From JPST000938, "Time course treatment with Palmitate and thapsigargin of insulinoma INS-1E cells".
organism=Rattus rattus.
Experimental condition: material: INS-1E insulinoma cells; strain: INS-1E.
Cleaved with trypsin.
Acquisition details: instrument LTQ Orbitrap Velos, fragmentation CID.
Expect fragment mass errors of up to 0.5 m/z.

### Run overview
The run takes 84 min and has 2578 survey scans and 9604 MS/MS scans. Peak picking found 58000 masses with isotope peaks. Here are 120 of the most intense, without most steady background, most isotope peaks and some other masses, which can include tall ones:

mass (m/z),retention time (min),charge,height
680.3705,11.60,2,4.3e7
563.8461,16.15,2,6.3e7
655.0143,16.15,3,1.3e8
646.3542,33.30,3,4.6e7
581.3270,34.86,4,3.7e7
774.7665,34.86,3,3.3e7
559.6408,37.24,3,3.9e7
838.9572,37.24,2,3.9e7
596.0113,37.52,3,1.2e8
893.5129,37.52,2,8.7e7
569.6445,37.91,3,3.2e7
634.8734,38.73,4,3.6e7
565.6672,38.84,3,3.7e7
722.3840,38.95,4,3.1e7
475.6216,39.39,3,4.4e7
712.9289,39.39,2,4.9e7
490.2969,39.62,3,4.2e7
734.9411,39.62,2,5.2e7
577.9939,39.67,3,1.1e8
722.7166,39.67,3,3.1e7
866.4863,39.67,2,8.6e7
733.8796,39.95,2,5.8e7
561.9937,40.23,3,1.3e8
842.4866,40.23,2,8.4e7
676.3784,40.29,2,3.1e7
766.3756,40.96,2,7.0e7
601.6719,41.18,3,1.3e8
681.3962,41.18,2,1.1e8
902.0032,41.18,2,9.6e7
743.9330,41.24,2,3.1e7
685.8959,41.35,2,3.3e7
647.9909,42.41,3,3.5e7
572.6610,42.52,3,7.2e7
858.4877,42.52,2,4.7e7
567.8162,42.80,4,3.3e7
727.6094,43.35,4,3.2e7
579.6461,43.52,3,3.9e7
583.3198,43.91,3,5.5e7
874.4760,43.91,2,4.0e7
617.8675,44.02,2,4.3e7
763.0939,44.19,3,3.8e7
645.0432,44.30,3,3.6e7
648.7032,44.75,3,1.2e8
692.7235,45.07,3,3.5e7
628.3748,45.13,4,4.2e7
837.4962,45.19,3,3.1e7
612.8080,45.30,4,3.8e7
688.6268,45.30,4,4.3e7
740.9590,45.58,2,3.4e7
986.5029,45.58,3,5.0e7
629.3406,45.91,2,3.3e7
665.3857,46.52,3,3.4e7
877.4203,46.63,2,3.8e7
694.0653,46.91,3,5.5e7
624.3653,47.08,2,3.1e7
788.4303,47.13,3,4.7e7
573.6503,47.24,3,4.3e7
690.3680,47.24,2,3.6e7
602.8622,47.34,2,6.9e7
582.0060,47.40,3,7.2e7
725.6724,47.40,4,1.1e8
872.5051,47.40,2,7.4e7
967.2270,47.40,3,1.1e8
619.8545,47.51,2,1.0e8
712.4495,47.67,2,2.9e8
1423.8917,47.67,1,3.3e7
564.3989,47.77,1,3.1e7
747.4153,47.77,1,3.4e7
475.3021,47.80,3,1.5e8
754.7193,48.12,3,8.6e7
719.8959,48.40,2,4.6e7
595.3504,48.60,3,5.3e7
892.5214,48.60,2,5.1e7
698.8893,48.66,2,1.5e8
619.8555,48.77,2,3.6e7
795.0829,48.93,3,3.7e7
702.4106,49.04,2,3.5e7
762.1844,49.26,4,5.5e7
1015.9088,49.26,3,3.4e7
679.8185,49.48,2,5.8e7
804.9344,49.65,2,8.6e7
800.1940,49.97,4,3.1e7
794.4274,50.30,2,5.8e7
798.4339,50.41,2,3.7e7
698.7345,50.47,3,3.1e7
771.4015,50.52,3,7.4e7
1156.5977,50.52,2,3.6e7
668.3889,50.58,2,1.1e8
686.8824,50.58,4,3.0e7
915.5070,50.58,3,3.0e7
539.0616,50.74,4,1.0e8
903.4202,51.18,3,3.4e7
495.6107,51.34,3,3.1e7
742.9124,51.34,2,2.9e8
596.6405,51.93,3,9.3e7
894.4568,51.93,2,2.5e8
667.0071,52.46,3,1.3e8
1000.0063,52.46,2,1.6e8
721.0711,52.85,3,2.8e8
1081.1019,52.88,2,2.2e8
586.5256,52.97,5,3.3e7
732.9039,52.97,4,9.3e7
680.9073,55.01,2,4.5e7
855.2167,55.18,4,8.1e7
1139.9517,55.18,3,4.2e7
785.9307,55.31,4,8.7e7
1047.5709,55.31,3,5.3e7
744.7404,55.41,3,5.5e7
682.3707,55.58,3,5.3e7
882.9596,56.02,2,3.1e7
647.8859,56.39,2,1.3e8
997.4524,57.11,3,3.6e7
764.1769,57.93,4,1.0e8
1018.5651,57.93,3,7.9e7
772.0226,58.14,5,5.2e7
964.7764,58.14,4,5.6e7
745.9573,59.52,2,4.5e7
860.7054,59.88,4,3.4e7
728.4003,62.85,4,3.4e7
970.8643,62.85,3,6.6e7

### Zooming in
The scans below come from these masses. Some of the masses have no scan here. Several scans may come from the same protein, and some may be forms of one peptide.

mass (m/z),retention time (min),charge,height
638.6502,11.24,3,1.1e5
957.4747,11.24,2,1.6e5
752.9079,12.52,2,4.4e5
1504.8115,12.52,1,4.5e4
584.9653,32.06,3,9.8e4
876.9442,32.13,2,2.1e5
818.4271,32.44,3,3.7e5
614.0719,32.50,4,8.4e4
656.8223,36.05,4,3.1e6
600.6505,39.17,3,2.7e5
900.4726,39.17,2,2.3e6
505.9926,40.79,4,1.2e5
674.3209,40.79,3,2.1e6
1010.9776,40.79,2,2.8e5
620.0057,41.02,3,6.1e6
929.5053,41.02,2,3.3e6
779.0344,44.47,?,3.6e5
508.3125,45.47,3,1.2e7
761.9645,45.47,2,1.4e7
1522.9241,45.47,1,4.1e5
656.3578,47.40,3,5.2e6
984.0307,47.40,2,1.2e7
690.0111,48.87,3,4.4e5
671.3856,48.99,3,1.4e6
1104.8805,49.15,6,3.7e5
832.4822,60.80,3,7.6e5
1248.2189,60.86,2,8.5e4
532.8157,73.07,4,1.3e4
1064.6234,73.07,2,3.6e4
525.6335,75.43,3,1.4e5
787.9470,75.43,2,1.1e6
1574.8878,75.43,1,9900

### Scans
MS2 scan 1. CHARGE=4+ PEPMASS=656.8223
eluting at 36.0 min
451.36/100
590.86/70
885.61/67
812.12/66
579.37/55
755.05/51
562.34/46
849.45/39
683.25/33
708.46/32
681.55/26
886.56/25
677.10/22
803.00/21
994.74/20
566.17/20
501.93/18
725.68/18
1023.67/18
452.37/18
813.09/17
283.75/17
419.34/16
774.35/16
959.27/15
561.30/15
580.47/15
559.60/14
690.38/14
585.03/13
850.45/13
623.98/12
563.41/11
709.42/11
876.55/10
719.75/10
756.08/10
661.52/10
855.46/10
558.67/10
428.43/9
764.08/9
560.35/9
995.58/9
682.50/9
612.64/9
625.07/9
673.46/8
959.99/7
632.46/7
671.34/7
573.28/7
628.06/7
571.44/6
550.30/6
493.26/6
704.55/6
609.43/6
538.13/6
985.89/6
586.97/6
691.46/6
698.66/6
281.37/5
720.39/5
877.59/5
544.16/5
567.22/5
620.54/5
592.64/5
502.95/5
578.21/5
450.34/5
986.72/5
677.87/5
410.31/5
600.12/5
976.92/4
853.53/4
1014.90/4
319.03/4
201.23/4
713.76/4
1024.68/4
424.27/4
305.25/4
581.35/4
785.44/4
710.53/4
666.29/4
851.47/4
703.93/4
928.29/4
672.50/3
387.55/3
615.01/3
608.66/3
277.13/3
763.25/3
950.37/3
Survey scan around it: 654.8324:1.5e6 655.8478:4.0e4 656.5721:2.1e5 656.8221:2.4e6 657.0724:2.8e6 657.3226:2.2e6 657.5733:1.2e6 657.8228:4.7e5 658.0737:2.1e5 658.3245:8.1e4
Top candidate: [iTRAQ8plex]-NM[Oxidation]APDLRQDFNMM[Dioxidation]EQK[iTRAQ8plex]
Confidence: leaning, 70%
Lower-ranked matches: [iTRAQ8plex]-NM[Oxidation]APDLRQDFNM[Dioxidation]MEQK[iTRAQ8plex] (doubtful, 15%); another sequence or form (doubtful, 15%)
Source protein: Alpha-adducin (Add1, Q63028, Rattus norvegicus)
Peak assignments (top candidate): 419.34 -> b1, 451.36 -> y1, 452.37 -> y1 M+1, 501.93 -> y5++, 562.34 -> y2-NH3, 563.41 -> y2-NH3 M+1, 579.37 -> y2, 580.47 -> y2 M+1, 609.43 -> a3, 623.98 -> b8++, 681.55 -> b9++, 708.46 -> y3, 709.42 -> y3 M+1, 755.05 -> b10++, 803.00 -> b11-H2O++, 812.12 -> b11++, 849.45 -> b5, 850.45 -> b5 M+1, 959.27 -> b13++, 994.74 -> y13++, 1023.67 -> b14++

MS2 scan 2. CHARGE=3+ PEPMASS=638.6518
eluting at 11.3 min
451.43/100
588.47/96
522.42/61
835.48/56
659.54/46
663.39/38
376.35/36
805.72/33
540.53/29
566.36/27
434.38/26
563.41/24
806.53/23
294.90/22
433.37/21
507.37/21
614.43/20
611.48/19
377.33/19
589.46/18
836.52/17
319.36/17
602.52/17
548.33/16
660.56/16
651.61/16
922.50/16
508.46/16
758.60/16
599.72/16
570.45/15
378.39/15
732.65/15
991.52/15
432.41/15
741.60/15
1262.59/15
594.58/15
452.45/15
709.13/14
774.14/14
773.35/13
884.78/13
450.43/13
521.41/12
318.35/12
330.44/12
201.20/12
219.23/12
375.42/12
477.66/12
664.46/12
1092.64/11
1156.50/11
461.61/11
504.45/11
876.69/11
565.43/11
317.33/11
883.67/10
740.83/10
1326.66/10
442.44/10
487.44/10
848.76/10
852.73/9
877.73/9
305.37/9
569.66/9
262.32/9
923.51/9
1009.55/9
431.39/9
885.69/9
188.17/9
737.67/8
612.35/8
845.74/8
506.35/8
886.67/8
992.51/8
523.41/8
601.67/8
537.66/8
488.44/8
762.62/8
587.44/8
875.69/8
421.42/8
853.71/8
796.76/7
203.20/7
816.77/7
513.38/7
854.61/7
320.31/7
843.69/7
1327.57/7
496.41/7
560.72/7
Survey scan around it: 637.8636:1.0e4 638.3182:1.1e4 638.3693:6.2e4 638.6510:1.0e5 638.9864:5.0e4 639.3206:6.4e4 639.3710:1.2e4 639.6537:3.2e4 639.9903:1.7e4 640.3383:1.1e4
Top candidate: [iTRAQ8plex]-ENN[Deamidated]GDSSM[Oxidation]VAHK[iTRAQ8plex]
Confidence: fairly confident, 95%
Source protein: Protein phosphatase 1E (Ppm1e, Q80Z30, Rattus norvegicus)
Peak assignments: 294.90 -> y2++, 330.44 -> y3++, 433.37 -> y1-H2O, 434.38 -> b1, 451.43 -> y1, 452.45 -> y1 M+1, 496.41 -> b7-H2O++, 540.53 -> y7++, 548.33 -> b2, 588.47 -> y2, 589.46 -> y2 M+1, 659.54 -> y3, 660.56 -> y3 M+1, 663.39 -> b3, 664.46 -> b3 M+1, 758.60 -> y4, 835.48 -> b5, 836.52 -> b5 M+1, 922.50 -> b6, 923.51 -> b6 M+1, 991.52 -> b7-H2O, 992.51 -> b7-H2O M+1, 1009.55 -> b7, 1156.50 -> b8, 1326.66 -> b10, 1327.57 -> b10 M+1

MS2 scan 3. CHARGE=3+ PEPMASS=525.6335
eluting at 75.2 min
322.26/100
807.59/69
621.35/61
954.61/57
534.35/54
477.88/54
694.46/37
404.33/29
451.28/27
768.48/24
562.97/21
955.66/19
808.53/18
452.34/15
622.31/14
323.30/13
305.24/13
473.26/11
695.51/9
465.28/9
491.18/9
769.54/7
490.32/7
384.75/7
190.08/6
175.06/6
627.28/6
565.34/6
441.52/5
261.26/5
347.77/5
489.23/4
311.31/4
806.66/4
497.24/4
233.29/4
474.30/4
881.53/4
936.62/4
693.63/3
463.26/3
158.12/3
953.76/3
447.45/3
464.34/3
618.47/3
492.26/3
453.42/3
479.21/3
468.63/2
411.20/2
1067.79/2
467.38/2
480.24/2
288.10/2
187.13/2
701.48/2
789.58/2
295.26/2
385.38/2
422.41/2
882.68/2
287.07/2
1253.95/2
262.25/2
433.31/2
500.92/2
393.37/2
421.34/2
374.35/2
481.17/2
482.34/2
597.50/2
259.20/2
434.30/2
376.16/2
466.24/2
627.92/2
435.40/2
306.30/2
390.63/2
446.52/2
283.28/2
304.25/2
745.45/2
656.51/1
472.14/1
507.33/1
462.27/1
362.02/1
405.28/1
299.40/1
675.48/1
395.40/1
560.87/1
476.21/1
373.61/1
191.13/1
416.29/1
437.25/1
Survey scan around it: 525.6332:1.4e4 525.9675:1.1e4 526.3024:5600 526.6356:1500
Top candidate: [iTRAQ8plex]-FLELFLGEFR
Confidence: confident, 99%
Source protein: Protein phosphatase 1E (Ppm1e, Q80Z30, Rattus norvegicus)
Peak assignments: 158.12 -> y1-NH3, 175.06 -> y1, 305.24 -> y2-NH3, 311.31 -> y5++, 322.26 -> y2, 384.75 -> y6++, 404.33 -> b4++, 441.52 -> y7++, 451.28 -> y3, 477.88 -> b5++, 490.32 -> y4-H2O, 491.18 -> y4-NH3, 492.26 -> y4-NH3 M+1, 534.35 -> b6++, 565.34 -> b2, 618.47 -> b8-H2O++, 621.35 -> y5, 622.31 -> y5 M+1, 694.46 -> b3, 695.51 -> b3 M+1, 768.48 -> y6, 769.54 -> y6 M+1, 789.58 -> b4-H2O, 807.59 -> b4, 808.53 -> b4 M+1, 881.53 -> y7, 882.68 -> y7 M+1, 936.62 -> b5-H2O, 954.61 -> b5, 955.66 -> b5 M+1, 1067.79 -> b6

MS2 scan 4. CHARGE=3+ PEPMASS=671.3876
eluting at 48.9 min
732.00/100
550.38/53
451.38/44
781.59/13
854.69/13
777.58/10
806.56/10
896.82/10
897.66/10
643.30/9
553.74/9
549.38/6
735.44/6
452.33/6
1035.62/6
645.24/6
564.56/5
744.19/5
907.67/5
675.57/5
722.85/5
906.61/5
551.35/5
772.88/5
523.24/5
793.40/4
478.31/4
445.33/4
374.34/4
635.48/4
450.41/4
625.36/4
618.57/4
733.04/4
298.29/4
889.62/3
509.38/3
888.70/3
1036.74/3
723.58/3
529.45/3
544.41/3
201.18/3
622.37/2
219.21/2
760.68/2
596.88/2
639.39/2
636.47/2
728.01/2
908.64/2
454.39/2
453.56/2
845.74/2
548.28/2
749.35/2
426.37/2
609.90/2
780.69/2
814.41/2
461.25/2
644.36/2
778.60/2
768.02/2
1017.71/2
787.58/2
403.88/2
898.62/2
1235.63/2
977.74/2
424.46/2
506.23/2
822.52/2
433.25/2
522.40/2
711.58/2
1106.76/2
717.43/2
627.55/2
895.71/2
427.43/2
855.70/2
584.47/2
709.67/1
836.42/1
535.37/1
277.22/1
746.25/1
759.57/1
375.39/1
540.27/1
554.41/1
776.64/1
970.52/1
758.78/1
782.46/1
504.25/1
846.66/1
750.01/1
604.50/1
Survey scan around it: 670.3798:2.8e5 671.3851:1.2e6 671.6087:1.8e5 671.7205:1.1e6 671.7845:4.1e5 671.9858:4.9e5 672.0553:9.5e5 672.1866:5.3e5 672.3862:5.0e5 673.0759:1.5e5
Top candidate: [iTRAQ8plex]-TESIATQAENLVK[iTRAQ8plex]
Confidence: confident, 99%
Source protein: Spectrin repeat containing nuclear envelope protein 1 (Syne1, A0ABK0LEP2, Rattus norvegicus)
Peak assignments: 451.38 -> y1, 452.33 -> y1 M+1, 509.38 -> b7-H2O++, 544.41 -> y7-H2O++, 550.38 -> y2, 551.35 -> y2 M+1, 553.74 -> b8++ or y7++, 618.57 -> b9++, 622.37 -> b3, 639.39 -> y9++, 675.57 -> b10++, 732.00 -> b11++, 735.44 -> b4, 777.58 -> y4, 778.60 -> y4 M+1, 781.59 -> b12++, 806.56 -> b5, 906.61 -> y5, 907.67 -> b6, 908.64 -> b6 M+1, 1035.62 -> b7, 1036.74 -> b7 M+1

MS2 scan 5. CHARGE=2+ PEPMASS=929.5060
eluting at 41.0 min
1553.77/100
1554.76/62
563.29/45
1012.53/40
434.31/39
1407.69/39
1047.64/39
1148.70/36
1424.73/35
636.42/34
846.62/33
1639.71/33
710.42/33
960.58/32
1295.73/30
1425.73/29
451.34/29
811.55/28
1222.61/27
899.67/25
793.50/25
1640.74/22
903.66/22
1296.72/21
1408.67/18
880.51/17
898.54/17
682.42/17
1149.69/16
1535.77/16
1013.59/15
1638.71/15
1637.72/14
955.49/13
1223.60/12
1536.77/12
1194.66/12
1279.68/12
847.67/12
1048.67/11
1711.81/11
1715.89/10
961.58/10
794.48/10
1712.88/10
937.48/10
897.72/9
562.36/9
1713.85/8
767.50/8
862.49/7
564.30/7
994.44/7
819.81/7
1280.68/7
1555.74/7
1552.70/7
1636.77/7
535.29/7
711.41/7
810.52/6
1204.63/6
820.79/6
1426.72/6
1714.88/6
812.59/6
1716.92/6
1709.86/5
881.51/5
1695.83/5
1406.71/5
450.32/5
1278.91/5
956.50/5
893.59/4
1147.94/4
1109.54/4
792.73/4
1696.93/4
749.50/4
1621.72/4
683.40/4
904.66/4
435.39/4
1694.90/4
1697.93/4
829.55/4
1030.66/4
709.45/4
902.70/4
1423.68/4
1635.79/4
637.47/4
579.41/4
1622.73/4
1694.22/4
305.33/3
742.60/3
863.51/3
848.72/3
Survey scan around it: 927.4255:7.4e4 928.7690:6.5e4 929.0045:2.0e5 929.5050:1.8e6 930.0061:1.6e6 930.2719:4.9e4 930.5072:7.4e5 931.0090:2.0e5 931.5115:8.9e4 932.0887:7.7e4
Top candidate: [iTRAQ8plex]-EEFTSGGPLGQK[iTRAQ8plex]
Confidence: confident, 99%
Source protein: Platelet-activating factor acetylhydrolase IB subunit alpha (Pafah1b1, P63004, Rattus norvegicus)
Peak assignments: 434.31 -> b1, 435.39 -> b1 M+1, 451.34 -> y1, 535.29 -> a2, 562.36 -> y2-NH3, 563.29 -> b2, 564.30 -> b2 M+1, 579.41 -> y2, 636.42 -> y3, 637.47 -> y3 M+1, 682.42 -> a3, 710.42 -> b3, 711.41 -> b3 M+1, 749.50 -> y4, 793.50 -> b4-H2O, 794.48 -> b4-H2O M+1, 811.55 -> b4, 812.59 -> b4 M+1, 829.55 -> y5-NH3, 846.62 -> y5, 847.67 -> y5 M+1, 880.51 -> b5-H2O, 881.51 -> b5-H2O M+1, 898.54 -> b5, 903.66 -> y6, 904.66 -> y6 M+1, 937.48 -> b6-H2O, 955.49 -> b6, 956.50 -> b6 M+1, 960.58 -> y7, 961.58 -> y7 M+1, 994.44 -> b7-H2O, 1012.53 -> b7, 1013.59 -> b7 M+1, 1030.66 -> y8-NH3, 1047.64 -> y8, 1048.67 -> y8 M+1, 1109.54 -> b8, 1148.70 -> y9, 1149.69 -> y9 M+1, 1194.66 -> a9, 1204.63 -> b9-H2O, 1222.61 -> b9, 1223.60 -> b9 M+1, 1279.68 -> b10, 1280.68 -> b10 M+1, 1295.73 -> y10, 1296.72 -> y10 M+1, 1406.71 -> y11-H2O, 1407.69 -> b11, 1408.67 -> b11 M+1, 1424.73 -> y11, 1425.73 -> y11 M+1

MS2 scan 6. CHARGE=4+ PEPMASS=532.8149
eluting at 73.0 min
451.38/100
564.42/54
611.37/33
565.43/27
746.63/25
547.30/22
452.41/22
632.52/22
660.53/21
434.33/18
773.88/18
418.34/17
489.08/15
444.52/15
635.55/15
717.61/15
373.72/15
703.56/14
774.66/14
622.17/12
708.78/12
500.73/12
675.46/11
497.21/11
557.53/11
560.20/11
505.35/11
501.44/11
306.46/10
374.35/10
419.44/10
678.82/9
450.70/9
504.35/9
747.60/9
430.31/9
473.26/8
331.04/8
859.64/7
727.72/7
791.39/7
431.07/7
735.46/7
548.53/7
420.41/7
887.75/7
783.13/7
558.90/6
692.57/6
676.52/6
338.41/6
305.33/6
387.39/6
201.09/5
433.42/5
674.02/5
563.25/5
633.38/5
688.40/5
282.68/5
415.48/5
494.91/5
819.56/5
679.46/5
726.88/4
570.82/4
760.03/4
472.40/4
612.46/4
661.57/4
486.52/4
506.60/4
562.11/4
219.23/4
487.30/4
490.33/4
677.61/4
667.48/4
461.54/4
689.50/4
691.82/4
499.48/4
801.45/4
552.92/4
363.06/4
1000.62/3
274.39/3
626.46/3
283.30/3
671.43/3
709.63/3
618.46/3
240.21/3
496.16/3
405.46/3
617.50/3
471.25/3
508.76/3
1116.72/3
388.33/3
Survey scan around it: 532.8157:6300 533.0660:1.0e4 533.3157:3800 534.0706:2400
Top candidate: [iTRAQ8plex]-LEQALEQFSTLLK[iTRAQ8plex]
Confidence: confident, 99%
Source protein: Spectrin repeat containing nuclear envelope protein 1 (Syne1, A0ABK0LEP2, Rattus norvegicus)
Peak assignments: 418.34 -> b1, 434.33 -> y1-NH3, 451.38 -> y1, 452.41 -> y1 M+1, 547.30 -> b2, 558.90 -> b7++, 564.42 -> y2, 632.52 -> b8++, 635.55 -> y8++, 660.53 -> y3-NH3, 661.57 -> y3-NH3 M+1, 675.46 -> b3, 676.52 -> b3 M+1, 717.61 -> b10-H2O++, 859.64 -> b5, 1116.72 -> b7

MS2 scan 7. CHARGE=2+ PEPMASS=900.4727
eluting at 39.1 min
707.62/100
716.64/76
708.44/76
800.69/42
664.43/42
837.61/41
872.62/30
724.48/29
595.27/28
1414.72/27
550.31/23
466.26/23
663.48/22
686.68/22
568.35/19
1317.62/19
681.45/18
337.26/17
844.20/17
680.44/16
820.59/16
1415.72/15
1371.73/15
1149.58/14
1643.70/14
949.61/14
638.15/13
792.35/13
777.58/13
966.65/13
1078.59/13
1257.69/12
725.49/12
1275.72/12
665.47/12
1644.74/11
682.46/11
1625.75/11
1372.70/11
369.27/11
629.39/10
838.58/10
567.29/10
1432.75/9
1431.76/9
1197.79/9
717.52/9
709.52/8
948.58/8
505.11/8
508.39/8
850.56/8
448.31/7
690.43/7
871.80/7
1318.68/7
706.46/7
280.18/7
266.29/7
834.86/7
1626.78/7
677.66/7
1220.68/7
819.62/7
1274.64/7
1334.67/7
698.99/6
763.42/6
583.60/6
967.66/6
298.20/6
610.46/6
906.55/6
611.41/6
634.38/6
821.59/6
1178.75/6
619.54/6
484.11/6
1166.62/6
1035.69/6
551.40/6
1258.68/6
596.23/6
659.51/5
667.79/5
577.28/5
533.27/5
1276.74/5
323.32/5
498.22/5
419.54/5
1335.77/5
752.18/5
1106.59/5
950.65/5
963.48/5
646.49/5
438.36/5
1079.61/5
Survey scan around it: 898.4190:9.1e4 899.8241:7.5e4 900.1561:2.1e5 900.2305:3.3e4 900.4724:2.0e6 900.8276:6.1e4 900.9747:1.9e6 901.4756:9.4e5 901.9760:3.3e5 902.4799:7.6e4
Top candidate: [Acetyl]-ASPAPPAAEELPGPAARR
Confidence: confident, 99%
Source protein: G-protein-signaling modulator 1 (Gpsm1, Q9R080, Rattus norvegicus)
Peak assignments: 280.18 -> b3-H2O, 298.20 -> b3, 369.27 -> b4, 438.36 -> a5, 448.31 -> b5-H2O, 466.26 -> b5, 619.54 -> y12++, 634.38 -> b7, 706.46 -> y7-H2O, 716.64 -> y14++, 724.48 -> y7, 725.49 -> y7 M+1, 752.18 -> y15++, 800.69 -> y16++, 819.62 -> y8-H2O, 820.59 -> y8-NH3, 821.59 -> y8-NH3 M+1, 837.61 -> y8, 838.58 -> y8 M+1, 844.20 -> y17++, 948.58 -> y9-H2O, 949.61 -> y9-NH3, 950.65 -> y9-NH3 M+1, 963.48 -> b10, 966.65 -> y9, 967.66 -> y9 M+1, 1078.59 -> y10-NH3, 1079.61 -> y10-NH3 M+1, 1149.58 -> y11-NH3, 1166.62 -> y11, 1220.68 -> y12-NH3, 1334.67 -> y13, 1335.77 -> y13 M+1, 1414.72 -> y14-NH3, 1415.72 -> y14-NH3 M+1, 1431.76 -> y14, 1432.75 -> y14 M+1, 1625.75 -> b17, 1626.78 -> b17 M+1

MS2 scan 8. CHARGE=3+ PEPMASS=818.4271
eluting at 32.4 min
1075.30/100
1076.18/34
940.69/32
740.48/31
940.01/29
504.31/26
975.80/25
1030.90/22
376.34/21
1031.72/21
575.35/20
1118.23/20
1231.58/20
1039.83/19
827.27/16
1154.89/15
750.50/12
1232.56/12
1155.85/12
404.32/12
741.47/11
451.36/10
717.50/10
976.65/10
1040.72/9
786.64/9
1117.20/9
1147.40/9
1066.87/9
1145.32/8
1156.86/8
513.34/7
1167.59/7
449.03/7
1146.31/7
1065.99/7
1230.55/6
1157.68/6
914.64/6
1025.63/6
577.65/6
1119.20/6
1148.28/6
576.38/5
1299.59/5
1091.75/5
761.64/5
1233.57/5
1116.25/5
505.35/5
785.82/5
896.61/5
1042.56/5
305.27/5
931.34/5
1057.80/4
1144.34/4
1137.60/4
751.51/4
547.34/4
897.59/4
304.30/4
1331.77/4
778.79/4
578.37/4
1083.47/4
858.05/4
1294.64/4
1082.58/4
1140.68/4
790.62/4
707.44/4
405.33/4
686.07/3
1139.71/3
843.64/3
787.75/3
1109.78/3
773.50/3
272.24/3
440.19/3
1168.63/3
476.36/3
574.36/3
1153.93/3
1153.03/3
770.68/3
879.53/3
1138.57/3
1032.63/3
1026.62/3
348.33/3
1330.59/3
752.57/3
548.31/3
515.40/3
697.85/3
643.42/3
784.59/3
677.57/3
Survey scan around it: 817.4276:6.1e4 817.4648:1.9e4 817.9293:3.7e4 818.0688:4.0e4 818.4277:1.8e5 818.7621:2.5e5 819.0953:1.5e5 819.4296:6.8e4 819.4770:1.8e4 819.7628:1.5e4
Top candidate: [iTRAQ8plex]-AQAPELQQEEERPGAVGSPR
Confidence: confident, 99%
Source protein: IQ motif and SEC7 domain-containing protein 3 (Iqsec3, Q76M68, Rattus norvegicus)
Peak assignments: 272.24 -> y2, 348.33 -> a1, 376.34 -> b1, 476.36 -> a2, 504.31 -> b2, 505.35 -> b2 M+1, 515.40 -> y5, 575.35 -> b3, 576.38 -> b3 M+1, 643.42 -> y7, 740.48 -> y8, 741.47 -> y8 M+1, 827.27 -> y15++, 914.64 -> b6, 940.01 -> y17++, 975.80 -> y18++, 1039.83 -> y19++ or b17-NH3++, 1042.56 -> b7, 1154.89 -> y11, 1155.85 -> y11 M+1

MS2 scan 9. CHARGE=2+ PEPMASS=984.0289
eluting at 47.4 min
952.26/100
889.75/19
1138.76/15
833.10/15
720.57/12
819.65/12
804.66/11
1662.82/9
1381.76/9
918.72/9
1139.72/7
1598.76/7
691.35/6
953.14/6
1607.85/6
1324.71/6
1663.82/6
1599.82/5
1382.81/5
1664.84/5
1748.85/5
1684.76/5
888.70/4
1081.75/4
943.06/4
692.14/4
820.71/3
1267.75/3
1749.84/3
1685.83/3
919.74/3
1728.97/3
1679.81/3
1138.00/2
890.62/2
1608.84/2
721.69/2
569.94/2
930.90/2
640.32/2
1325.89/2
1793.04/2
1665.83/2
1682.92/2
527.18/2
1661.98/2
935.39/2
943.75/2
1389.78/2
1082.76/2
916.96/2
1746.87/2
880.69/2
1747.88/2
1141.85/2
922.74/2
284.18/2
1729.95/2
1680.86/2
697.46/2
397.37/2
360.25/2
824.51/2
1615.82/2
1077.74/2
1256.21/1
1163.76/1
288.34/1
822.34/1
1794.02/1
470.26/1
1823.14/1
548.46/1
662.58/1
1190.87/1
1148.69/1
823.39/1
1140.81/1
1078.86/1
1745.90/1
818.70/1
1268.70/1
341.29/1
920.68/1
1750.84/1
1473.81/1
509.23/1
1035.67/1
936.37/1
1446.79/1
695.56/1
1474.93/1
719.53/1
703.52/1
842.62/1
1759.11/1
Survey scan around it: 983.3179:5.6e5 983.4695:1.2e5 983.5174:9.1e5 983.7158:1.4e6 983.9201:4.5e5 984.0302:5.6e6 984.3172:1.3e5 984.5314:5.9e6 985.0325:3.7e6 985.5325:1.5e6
Top candidate: [Acetyl]-M[Oxidation]LGPEGGEGYVVK[iTRAQ8plex]LR
Confidence: confident, 99%
Source protein: Heterogeneous nuclear ribonucleoprotein F (Hnrnpf, Q794E4, Rattus norvegicus)
Peak assignments: 569.94 -> y7++, 691.35 -> y10++, 720.57 -> y3, 721.69 -> y3 M+1, 804.66 -> y12++, 819.65 -> y4, 820.71 -> y4 M+1, 833.10 -> y13++, 889.75 -> y14++, 918.72 -> y5, 919.74 -> y5 M+1, 1081.75 -> y6, 1082.76 -> y6 M+1, 1138.76 -> y7, 1139.72 -> y7 M+1, 1267.75 -> y8, 1268.70 -> y8 M+1, 1324.71 -> y9, 1325.89 -> y9 M+1, 1381.76 -> y10, 1382.81 -> y10 M+1, 1607.85 -> y12, 1608.84 -> y12 M+1, 1662.82 -> b13-NH3, 1663.82 -> b13-NH3 M+1, 1679.81 -> b13, 1680.86 -> b13 M+1, 1793.04 -> b14, 1794.02 -> b14 M+1

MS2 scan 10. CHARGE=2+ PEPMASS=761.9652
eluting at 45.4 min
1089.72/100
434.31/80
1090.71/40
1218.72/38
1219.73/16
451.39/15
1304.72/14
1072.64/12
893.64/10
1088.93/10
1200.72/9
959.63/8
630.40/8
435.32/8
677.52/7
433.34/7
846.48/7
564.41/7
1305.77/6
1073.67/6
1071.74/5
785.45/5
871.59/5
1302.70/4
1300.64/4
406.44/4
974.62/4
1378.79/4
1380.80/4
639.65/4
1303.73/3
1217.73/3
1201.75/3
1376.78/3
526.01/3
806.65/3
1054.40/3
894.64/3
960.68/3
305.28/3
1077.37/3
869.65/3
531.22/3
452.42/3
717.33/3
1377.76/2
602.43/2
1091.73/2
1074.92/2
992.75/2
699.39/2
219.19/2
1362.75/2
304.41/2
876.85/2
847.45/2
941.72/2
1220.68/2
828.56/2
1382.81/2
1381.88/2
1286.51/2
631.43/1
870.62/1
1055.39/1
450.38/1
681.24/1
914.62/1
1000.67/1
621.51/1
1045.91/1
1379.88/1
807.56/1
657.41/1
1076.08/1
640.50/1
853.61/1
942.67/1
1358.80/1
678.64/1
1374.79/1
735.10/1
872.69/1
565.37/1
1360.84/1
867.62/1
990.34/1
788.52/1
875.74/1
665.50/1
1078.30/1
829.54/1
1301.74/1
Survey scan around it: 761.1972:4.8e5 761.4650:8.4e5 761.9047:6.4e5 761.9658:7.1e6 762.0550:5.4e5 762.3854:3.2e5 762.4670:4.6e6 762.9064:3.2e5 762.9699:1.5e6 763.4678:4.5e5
Top candidate: [iTRAQ8plex]-EPVSELLK[iTRAQ8plex]
Confidence: confident, 99%
Source protein: Cathepsin D (Ctsd, A6HY44, Rattus norvegicus)
Peak assignments: 406.44 -> a1, 433.34 -> y1-H2O, 434.31 -> b1, 435.32 -> b1 M+1, 451.39 -> y1, 452.42 -> y1 M+1, 531.22 -> b2, 564.41 -> y2, 565.37 -> y2 M+1, 602.43 -> a3, 630.40 -> b3, 631.43 -> b3 M+1, 677.52 -> y3, 678.64 -> y3 M+1, 699.39 -> b4-H2O, 717.33 -> b4, 806.65 -> y4, 807.56 -> y4 M+1, 846.48 -> b5, 847.45 -> b5 M+1, 893.64 -> y5, 894.64 -> y5 M+1, 959.63 -> b6, 960.68 -> b6 M+1, 974.62 -> y6-H2O, 992.75 -> y6, 1071.74 -> y7-H2O, 1072.64 -> b7, 1073.67 -> b7 M+1, 1089.72 -> y7, 1090.71 -> y7 M+1

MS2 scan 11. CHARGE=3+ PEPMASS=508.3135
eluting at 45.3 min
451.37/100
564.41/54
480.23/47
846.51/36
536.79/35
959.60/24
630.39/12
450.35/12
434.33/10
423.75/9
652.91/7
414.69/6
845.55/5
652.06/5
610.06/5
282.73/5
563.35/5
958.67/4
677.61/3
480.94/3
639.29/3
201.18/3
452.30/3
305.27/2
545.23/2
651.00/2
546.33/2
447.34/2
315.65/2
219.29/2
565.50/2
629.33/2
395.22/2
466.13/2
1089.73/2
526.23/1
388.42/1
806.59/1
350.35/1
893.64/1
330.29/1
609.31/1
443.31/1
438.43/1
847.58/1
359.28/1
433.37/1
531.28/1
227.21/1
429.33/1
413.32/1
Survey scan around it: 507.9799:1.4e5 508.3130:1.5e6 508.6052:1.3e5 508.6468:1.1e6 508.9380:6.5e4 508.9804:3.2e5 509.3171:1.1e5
Same neutral mass as scan 10, in a different charge state and at about the same time. Shared peaks include scan 10's b5, b6, y1, y2, y3, y4, y5 and y7.
Top candidate: [iTRAQ8plex]-EPVSELLK[iTRAQ8plex]
Confidence: confident, 99%
Source protein: Cathepsin D (Ctsd, A6HY44, Rattus norvegicus)
Peak assignments: 282.73 -> y2++, 414.69 -> b5-H2O++, 423.75 -> b5++, 434.33 -> b1, 447.34 -> y5++, 451.37 -> y1, 452.30 -> y1 M+1, 480.23 -> b6++, 536.79 -> b7++, 564.41 -> y2, 565.50 -> y2 M+1, 630.39 -> b3, 677.61 -> y3, 806.59 -> y4, 846.51 -> b5, 847.58 -> b5 M+1, 893.64 -> y5, 959.60 -> b6, 1089.73 -> y7

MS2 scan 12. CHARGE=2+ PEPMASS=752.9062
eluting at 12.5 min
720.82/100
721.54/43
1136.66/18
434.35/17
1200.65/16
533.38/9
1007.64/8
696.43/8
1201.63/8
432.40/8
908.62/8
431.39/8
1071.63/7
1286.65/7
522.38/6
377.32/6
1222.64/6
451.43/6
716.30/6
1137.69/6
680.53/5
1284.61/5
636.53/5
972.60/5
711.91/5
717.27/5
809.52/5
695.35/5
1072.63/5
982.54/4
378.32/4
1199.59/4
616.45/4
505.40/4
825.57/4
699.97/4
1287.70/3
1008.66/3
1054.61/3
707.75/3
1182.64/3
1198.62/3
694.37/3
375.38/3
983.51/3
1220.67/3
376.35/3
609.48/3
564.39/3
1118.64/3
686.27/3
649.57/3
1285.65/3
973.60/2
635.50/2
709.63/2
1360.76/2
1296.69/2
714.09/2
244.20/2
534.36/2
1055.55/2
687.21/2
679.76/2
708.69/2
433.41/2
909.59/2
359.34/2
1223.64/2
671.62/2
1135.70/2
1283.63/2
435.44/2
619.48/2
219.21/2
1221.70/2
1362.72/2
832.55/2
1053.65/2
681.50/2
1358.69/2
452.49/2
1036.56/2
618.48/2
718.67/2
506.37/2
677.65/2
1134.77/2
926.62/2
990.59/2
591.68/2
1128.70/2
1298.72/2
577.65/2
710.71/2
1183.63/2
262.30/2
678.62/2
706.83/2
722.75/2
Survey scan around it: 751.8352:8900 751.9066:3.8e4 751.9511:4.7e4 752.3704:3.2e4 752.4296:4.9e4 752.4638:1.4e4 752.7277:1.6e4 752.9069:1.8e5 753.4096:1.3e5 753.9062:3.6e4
Top candidate: [iTRAQ8plex]-EVM[Oxidation]ESSAK[iTRAQ8plex]
Confidence: fairly confident, 90%
Source protein: FERM domain containing 5 (Frmd5, A0ABK0LPZ1, Rattus norvegicus)
Peak assignments: 434.35 -> b1, 435.44 -> b1 M+1, 451.43 -> y1, 452.49 -> y1 M+1, 522.38 -> y2, 533.38 -> b2, 534.36 -> b2 M+1, 609.48 -> y3, 680.53 -> b3, 681.50 -> b3 M+1, 696.43 -> y4, 809.52 -> b4, 825.57 -> y5, 972.60 -> y6, 973.60 -> y6 M+1, 1071.63 -> y7, 1072.63 -> y7 M+1

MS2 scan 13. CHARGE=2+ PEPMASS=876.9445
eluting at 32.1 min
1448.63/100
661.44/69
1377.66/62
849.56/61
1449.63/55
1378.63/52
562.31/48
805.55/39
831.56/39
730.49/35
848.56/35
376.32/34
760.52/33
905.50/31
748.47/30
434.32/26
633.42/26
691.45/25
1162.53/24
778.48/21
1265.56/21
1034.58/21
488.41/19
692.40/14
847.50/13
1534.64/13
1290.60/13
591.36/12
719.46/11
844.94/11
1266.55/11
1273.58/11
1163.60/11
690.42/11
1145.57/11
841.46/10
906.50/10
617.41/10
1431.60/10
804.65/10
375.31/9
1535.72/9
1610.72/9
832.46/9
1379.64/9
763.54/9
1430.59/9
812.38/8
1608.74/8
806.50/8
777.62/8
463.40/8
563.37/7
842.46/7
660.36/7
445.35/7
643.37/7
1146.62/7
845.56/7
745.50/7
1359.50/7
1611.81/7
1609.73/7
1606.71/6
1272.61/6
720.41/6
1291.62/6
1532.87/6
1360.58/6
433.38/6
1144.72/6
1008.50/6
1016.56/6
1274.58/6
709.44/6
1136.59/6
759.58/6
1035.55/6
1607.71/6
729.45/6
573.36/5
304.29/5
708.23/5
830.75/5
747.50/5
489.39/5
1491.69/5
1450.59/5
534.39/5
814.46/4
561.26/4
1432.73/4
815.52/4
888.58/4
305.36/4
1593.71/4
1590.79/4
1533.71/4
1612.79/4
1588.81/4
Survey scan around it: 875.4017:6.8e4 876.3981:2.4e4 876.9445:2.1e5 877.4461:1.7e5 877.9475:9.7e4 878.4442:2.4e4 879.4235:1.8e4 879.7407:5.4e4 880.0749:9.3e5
Top candidate: [iTRAQ8plex]-ASQQEC[Carbamidomethyl]QEILSR
Confidence: confident, 99%
Source protein: ATPase family gene 2 protein homolog B (Afg2b, D4A2B7, Rattus norvegicus)
Peak assignments: 375.31 -> y3, 376.32 -> b1, 445.35 -> b2-H2O, 463.40 -> b2, 488.41 -> y4, 489.39 -> y4 M+1, 573.36 -> b3-H2O, 591.36 -> b3, 617.41 -> y5, 691.45 -> a4, 719.46 -> b4, 720.41 -> b4 M+1, 745.50 -> y6, 831.56 -> b5-NH3, 832.46 -> b5-NH3 M+1, 848.56 -> b5, 905.50 -> y7, 906.50 -> y7 M+1, 1008.50 -> b6, 1016.56 -> y8-H2O, 1034.58 -> y8, 1035.55 -> y8 M+1, 1136.59 -> b7, 1145.57 -> y9-NH3, 1146.62 -> y9-NH3 M+1, 1162.53 -> y9, 1163.60 -> y9 M+1, 1265.56 -> b8, 1266.55 -> b8 M+1, 1272.61 -> y10-H2O, 1273.58 -> y10-NH3, 1274.58 -> y10-NH3 M+1, 1290.60 -> y10, 1291.62 -> y10 M+1, 1377.66 -> y11, 1491.69 -> b10

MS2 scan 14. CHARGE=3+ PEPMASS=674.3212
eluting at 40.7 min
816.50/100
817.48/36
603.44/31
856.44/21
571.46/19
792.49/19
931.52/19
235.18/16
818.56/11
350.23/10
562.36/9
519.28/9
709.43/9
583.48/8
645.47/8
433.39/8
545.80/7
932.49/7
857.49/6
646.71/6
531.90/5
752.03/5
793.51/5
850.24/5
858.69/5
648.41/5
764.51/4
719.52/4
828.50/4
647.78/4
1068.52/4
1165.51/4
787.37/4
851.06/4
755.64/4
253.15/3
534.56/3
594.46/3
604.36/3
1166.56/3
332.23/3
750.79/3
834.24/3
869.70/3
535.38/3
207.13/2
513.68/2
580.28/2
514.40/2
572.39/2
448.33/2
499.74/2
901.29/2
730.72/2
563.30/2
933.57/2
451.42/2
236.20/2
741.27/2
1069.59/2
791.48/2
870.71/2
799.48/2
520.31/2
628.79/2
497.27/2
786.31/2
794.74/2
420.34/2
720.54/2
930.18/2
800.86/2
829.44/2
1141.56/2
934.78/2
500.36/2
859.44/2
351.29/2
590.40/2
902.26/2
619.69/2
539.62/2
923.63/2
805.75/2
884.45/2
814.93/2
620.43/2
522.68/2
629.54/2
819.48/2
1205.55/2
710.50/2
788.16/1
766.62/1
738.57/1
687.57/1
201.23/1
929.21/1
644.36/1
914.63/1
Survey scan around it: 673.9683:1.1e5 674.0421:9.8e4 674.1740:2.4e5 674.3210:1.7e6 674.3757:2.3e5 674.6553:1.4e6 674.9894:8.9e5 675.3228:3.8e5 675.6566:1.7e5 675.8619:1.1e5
Top candidate: [iTRAQ8plex]-QEM[Oxidation]FPHDPAEALC[Carbamidomethyl]R
Confidence: confident, 99%
Source protein: Protein phosphatase 1E (Ppm1e, Q80Z30, Rattus norvegicus)
Peak assignments: 433.39 -> b1, 448.33 -> y3, 519.28 -> y4, 520.31 -> y4 M+1, 545.80 -> b6++, 562.36 -> b2, 563.30 -> b2 M+1, 583.48 -> y10++, 603.44 -> b7++, 648.41 -> y5, 709.43 -> b3, 710.50 -> b3 M+1, 719.52 -> y6, 720.54 -> y6 M+1, 752.03 -> b10++, 787.37 -> b11++, 816.50 -> y7, 817.48 -> y7 M+1, 828.50 -> a4, 856.44 -> b4, 857.49 -> b4 M+1, 931.52 -> y8, 932.49 -> y8 M+1, 1068.52 -> y9, 1069.59 -> y9 M+1, 1165.51 -> y10, 1166.56 -> y10 M+1

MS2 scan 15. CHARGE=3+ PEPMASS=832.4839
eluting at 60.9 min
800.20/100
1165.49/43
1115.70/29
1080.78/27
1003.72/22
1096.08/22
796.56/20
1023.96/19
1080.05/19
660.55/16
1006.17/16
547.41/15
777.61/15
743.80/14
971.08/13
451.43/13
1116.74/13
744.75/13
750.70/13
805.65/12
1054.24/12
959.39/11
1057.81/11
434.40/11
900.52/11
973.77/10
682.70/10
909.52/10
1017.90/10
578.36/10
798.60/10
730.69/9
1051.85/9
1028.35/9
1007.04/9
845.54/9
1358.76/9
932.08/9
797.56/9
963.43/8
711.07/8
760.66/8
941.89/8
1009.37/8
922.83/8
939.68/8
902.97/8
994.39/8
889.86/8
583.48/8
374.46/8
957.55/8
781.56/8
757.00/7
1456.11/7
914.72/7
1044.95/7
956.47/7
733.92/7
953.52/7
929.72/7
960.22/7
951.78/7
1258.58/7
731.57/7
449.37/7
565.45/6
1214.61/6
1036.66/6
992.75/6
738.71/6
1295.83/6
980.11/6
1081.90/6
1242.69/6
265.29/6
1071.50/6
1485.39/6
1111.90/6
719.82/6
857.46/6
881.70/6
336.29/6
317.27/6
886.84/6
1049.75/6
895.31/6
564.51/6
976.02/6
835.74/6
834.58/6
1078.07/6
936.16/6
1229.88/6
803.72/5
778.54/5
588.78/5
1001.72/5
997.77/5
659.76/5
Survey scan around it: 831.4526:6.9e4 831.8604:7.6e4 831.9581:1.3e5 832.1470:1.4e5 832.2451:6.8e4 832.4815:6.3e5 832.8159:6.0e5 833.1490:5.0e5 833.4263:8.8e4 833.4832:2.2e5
Top candidate: [iTRAQ8plex]-ALLEVVQSGGK[iTRAQ8plex]NIELAVM[Oxidation]
Confidence: confident, 99%
Source protein: Proteasome subunit alpha type-7 (Psma7, P48004, Rattus norvegicus)
Peak assignments: 265.29 -> y2, 336.29 -> y3, 449.37 -> y4, 578.36 -> y5, 711.07 -> y11-H2O++, 719.82 -> y11++, 805.65 -> y7, 902.97 -> b12++, 929.72 -> b6, 959.39 -> b13++, 1023.96 -> b14++, 1057.81 -> b7, 1080.78 -> b15++, 1165.49 -> b17++, 1258.58 -> b10

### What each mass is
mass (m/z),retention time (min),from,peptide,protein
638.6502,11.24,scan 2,[iTRAQ8plex]-ENN[Deamidated]GDSSM[Oxidation]VAHK[iTRAQ8plex],Ppm1e
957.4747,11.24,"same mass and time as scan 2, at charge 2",[iTRAQ8plex]-ENN[Deamidated]GDSSM[Oxidation]VAHK[iTRAQ8plex],Ppm1e
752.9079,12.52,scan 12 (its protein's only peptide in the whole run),[iTRAQ8plex]-EVM[Oxidation]ESSAK[iTRAQ8plex],Frmd5 (rests on one peptide)
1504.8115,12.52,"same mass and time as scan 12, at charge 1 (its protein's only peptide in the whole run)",[iTRAQ8plex]-EVM[Oxidation]ESSAK[iTRAQ8plex],Frmd5 (rests on one peptide)
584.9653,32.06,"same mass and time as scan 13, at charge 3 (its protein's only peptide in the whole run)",[iTRAQ8plex]-ASQQEC[Carbamidomethyl]QEILSR,Afg2b (rests on one peptide)
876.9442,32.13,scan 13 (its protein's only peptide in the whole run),[iTRAQ8plex]-ASQQEC[Carbamidomethyl]QEILSR,Afg2b (rests on one peptide)
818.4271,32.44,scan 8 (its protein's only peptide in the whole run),[iTRAQ8plex]-AQAPELQQEEERPGAVGSPR,Iqsec3 (rests on one peptide)
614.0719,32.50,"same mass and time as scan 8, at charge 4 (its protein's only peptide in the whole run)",[iTRAQ8plex]-AQAPELQQEEERPGAVGSPR,Iqsec3 (rests on one peptide)
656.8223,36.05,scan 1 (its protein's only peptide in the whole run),[iTRAQ8plex]-NM[Oxidation]APDLRQDFNMM[Dioxidation]EQK[iTRAQ8plex] (site uncertain),Add1 (rests on one peptide)
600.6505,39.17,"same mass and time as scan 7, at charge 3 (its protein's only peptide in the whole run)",[Acetyl]-ASPAPPAAEELPGPAARR,Gpsm1 (rests on one peptide)
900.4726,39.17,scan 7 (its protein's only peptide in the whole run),[Acetyl]-ASPAPPAAEELPGPAARR,Gpsm1 (rests on one peptide)
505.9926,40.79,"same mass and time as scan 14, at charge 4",[iTRAQ8plex]-QEM[Oxidation]FPHDPAEALC[Carbamidomethyl]R,Ppm1e
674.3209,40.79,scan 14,[iTRAQ8plex]-QEM[Oxidation]FPHDPAEALC[Carbamidomethyl]R,Ppm1e
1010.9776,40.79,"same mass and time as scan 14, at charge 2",[iTRAQ8plex]-QEM[Oxidation]FPHDPAEALC[Carbamidomethyl]R,Ppm1e
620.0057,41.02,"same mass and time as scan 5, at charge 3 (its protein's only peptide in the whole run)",[iTRAQ8plex]-EEFTSGGPLGQK[iTRAQ8plex],Pafah1b1 (rests on one peptide)
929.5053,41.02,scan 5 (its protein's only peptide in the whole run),[iTRAQ8plex]-EEFTSGGPLGQK[iTRAQ8plex],Pafah1b1 (rests on one peptide)
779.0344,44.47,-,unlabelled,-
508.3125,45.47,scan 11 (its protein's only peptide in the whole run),[iTRAQ8plex]-EPVSELLK[iTRAQ8plex],Ctsd (rests on one peptide)
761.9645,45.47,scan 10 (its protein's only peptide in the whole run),[iTRAQ8plex]-EPVSELLK[iTRAQ8plex],Ctsd (rests on one peptide)
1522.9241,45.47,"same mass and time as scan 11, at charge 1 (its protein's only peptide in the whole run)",[iTRAQ8plex]-EPVSELLK[iTRAQ8plex],Ctsd (rests on one peptide)
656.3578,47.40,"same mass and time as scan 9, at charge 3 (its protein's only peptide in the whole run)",[Acetyl]-M[Oxidation]LGPEGGEGYVVK[iTRAQ8plex]LR,Hnrnpf (rests on one peptide)
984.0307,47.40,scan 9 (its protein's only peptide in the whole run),[Acetyl]-M[Oxidation]LGPEGGEGYVVK[iTRAQ8plex]LR,Hnrnpf (rests on one peptide)
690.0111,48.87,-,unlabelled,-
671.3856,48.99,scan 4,[iTRAQ8plex]-TESIATQAENLVK[iTRAQ8plex],Syne1
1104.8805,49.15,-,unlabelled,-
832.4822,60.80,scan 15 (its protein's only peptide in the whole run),[iTRAQ8plex]-ALLEVVQSGGK[iTRAQ8plex]NIELAVM[Oxidation],Psma7 (rests on one peptide)
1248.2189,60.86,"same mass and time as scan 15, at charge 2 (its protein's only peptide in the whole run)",[iTRAQ8plex]-ALLEVVQSGGK[iTRAQ8plex]NIELAVM[Oxidation],Psma7 (rests on one peptide)
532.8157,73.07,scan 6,[iTRAQ8plex]-LEQALEQFSTLLK[iTRAQ8plex],Syne1
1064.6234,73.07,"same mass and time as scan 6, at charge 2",[iTRAQ8plex]-LEQALEQFSTLLK[iTRAQ8plex],Syne1
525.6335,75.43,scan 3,[iTRAQ8plex]-FLELFLGEFR,Ppm1e
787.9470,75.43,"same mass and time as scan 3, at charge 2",[iTRAQ8plex]-FLELFLGEFR,Ppm1e
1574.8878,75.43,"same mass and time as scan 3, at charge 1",[iTRAQ8plex]-FLELFLGEFR,Ppm1e

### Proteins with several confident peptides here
- Scans 2, 3 and 14: 3 peptides of Protein phosphatase 1E (Ppm1e, Q80Z30, Rattus norvegicus). These scans cover residues 14-23, 292-305 and 453-464 of its 750 residues.
- Scans 4 and 6: 2 peptides of Spectrin repeat containing nuclear envelope protein 1 (Syne1, A0ABK0LEP2, Rattus norvegicus). These scans cover residues 1377-1389 and 2953-2965 of its 8820 residues.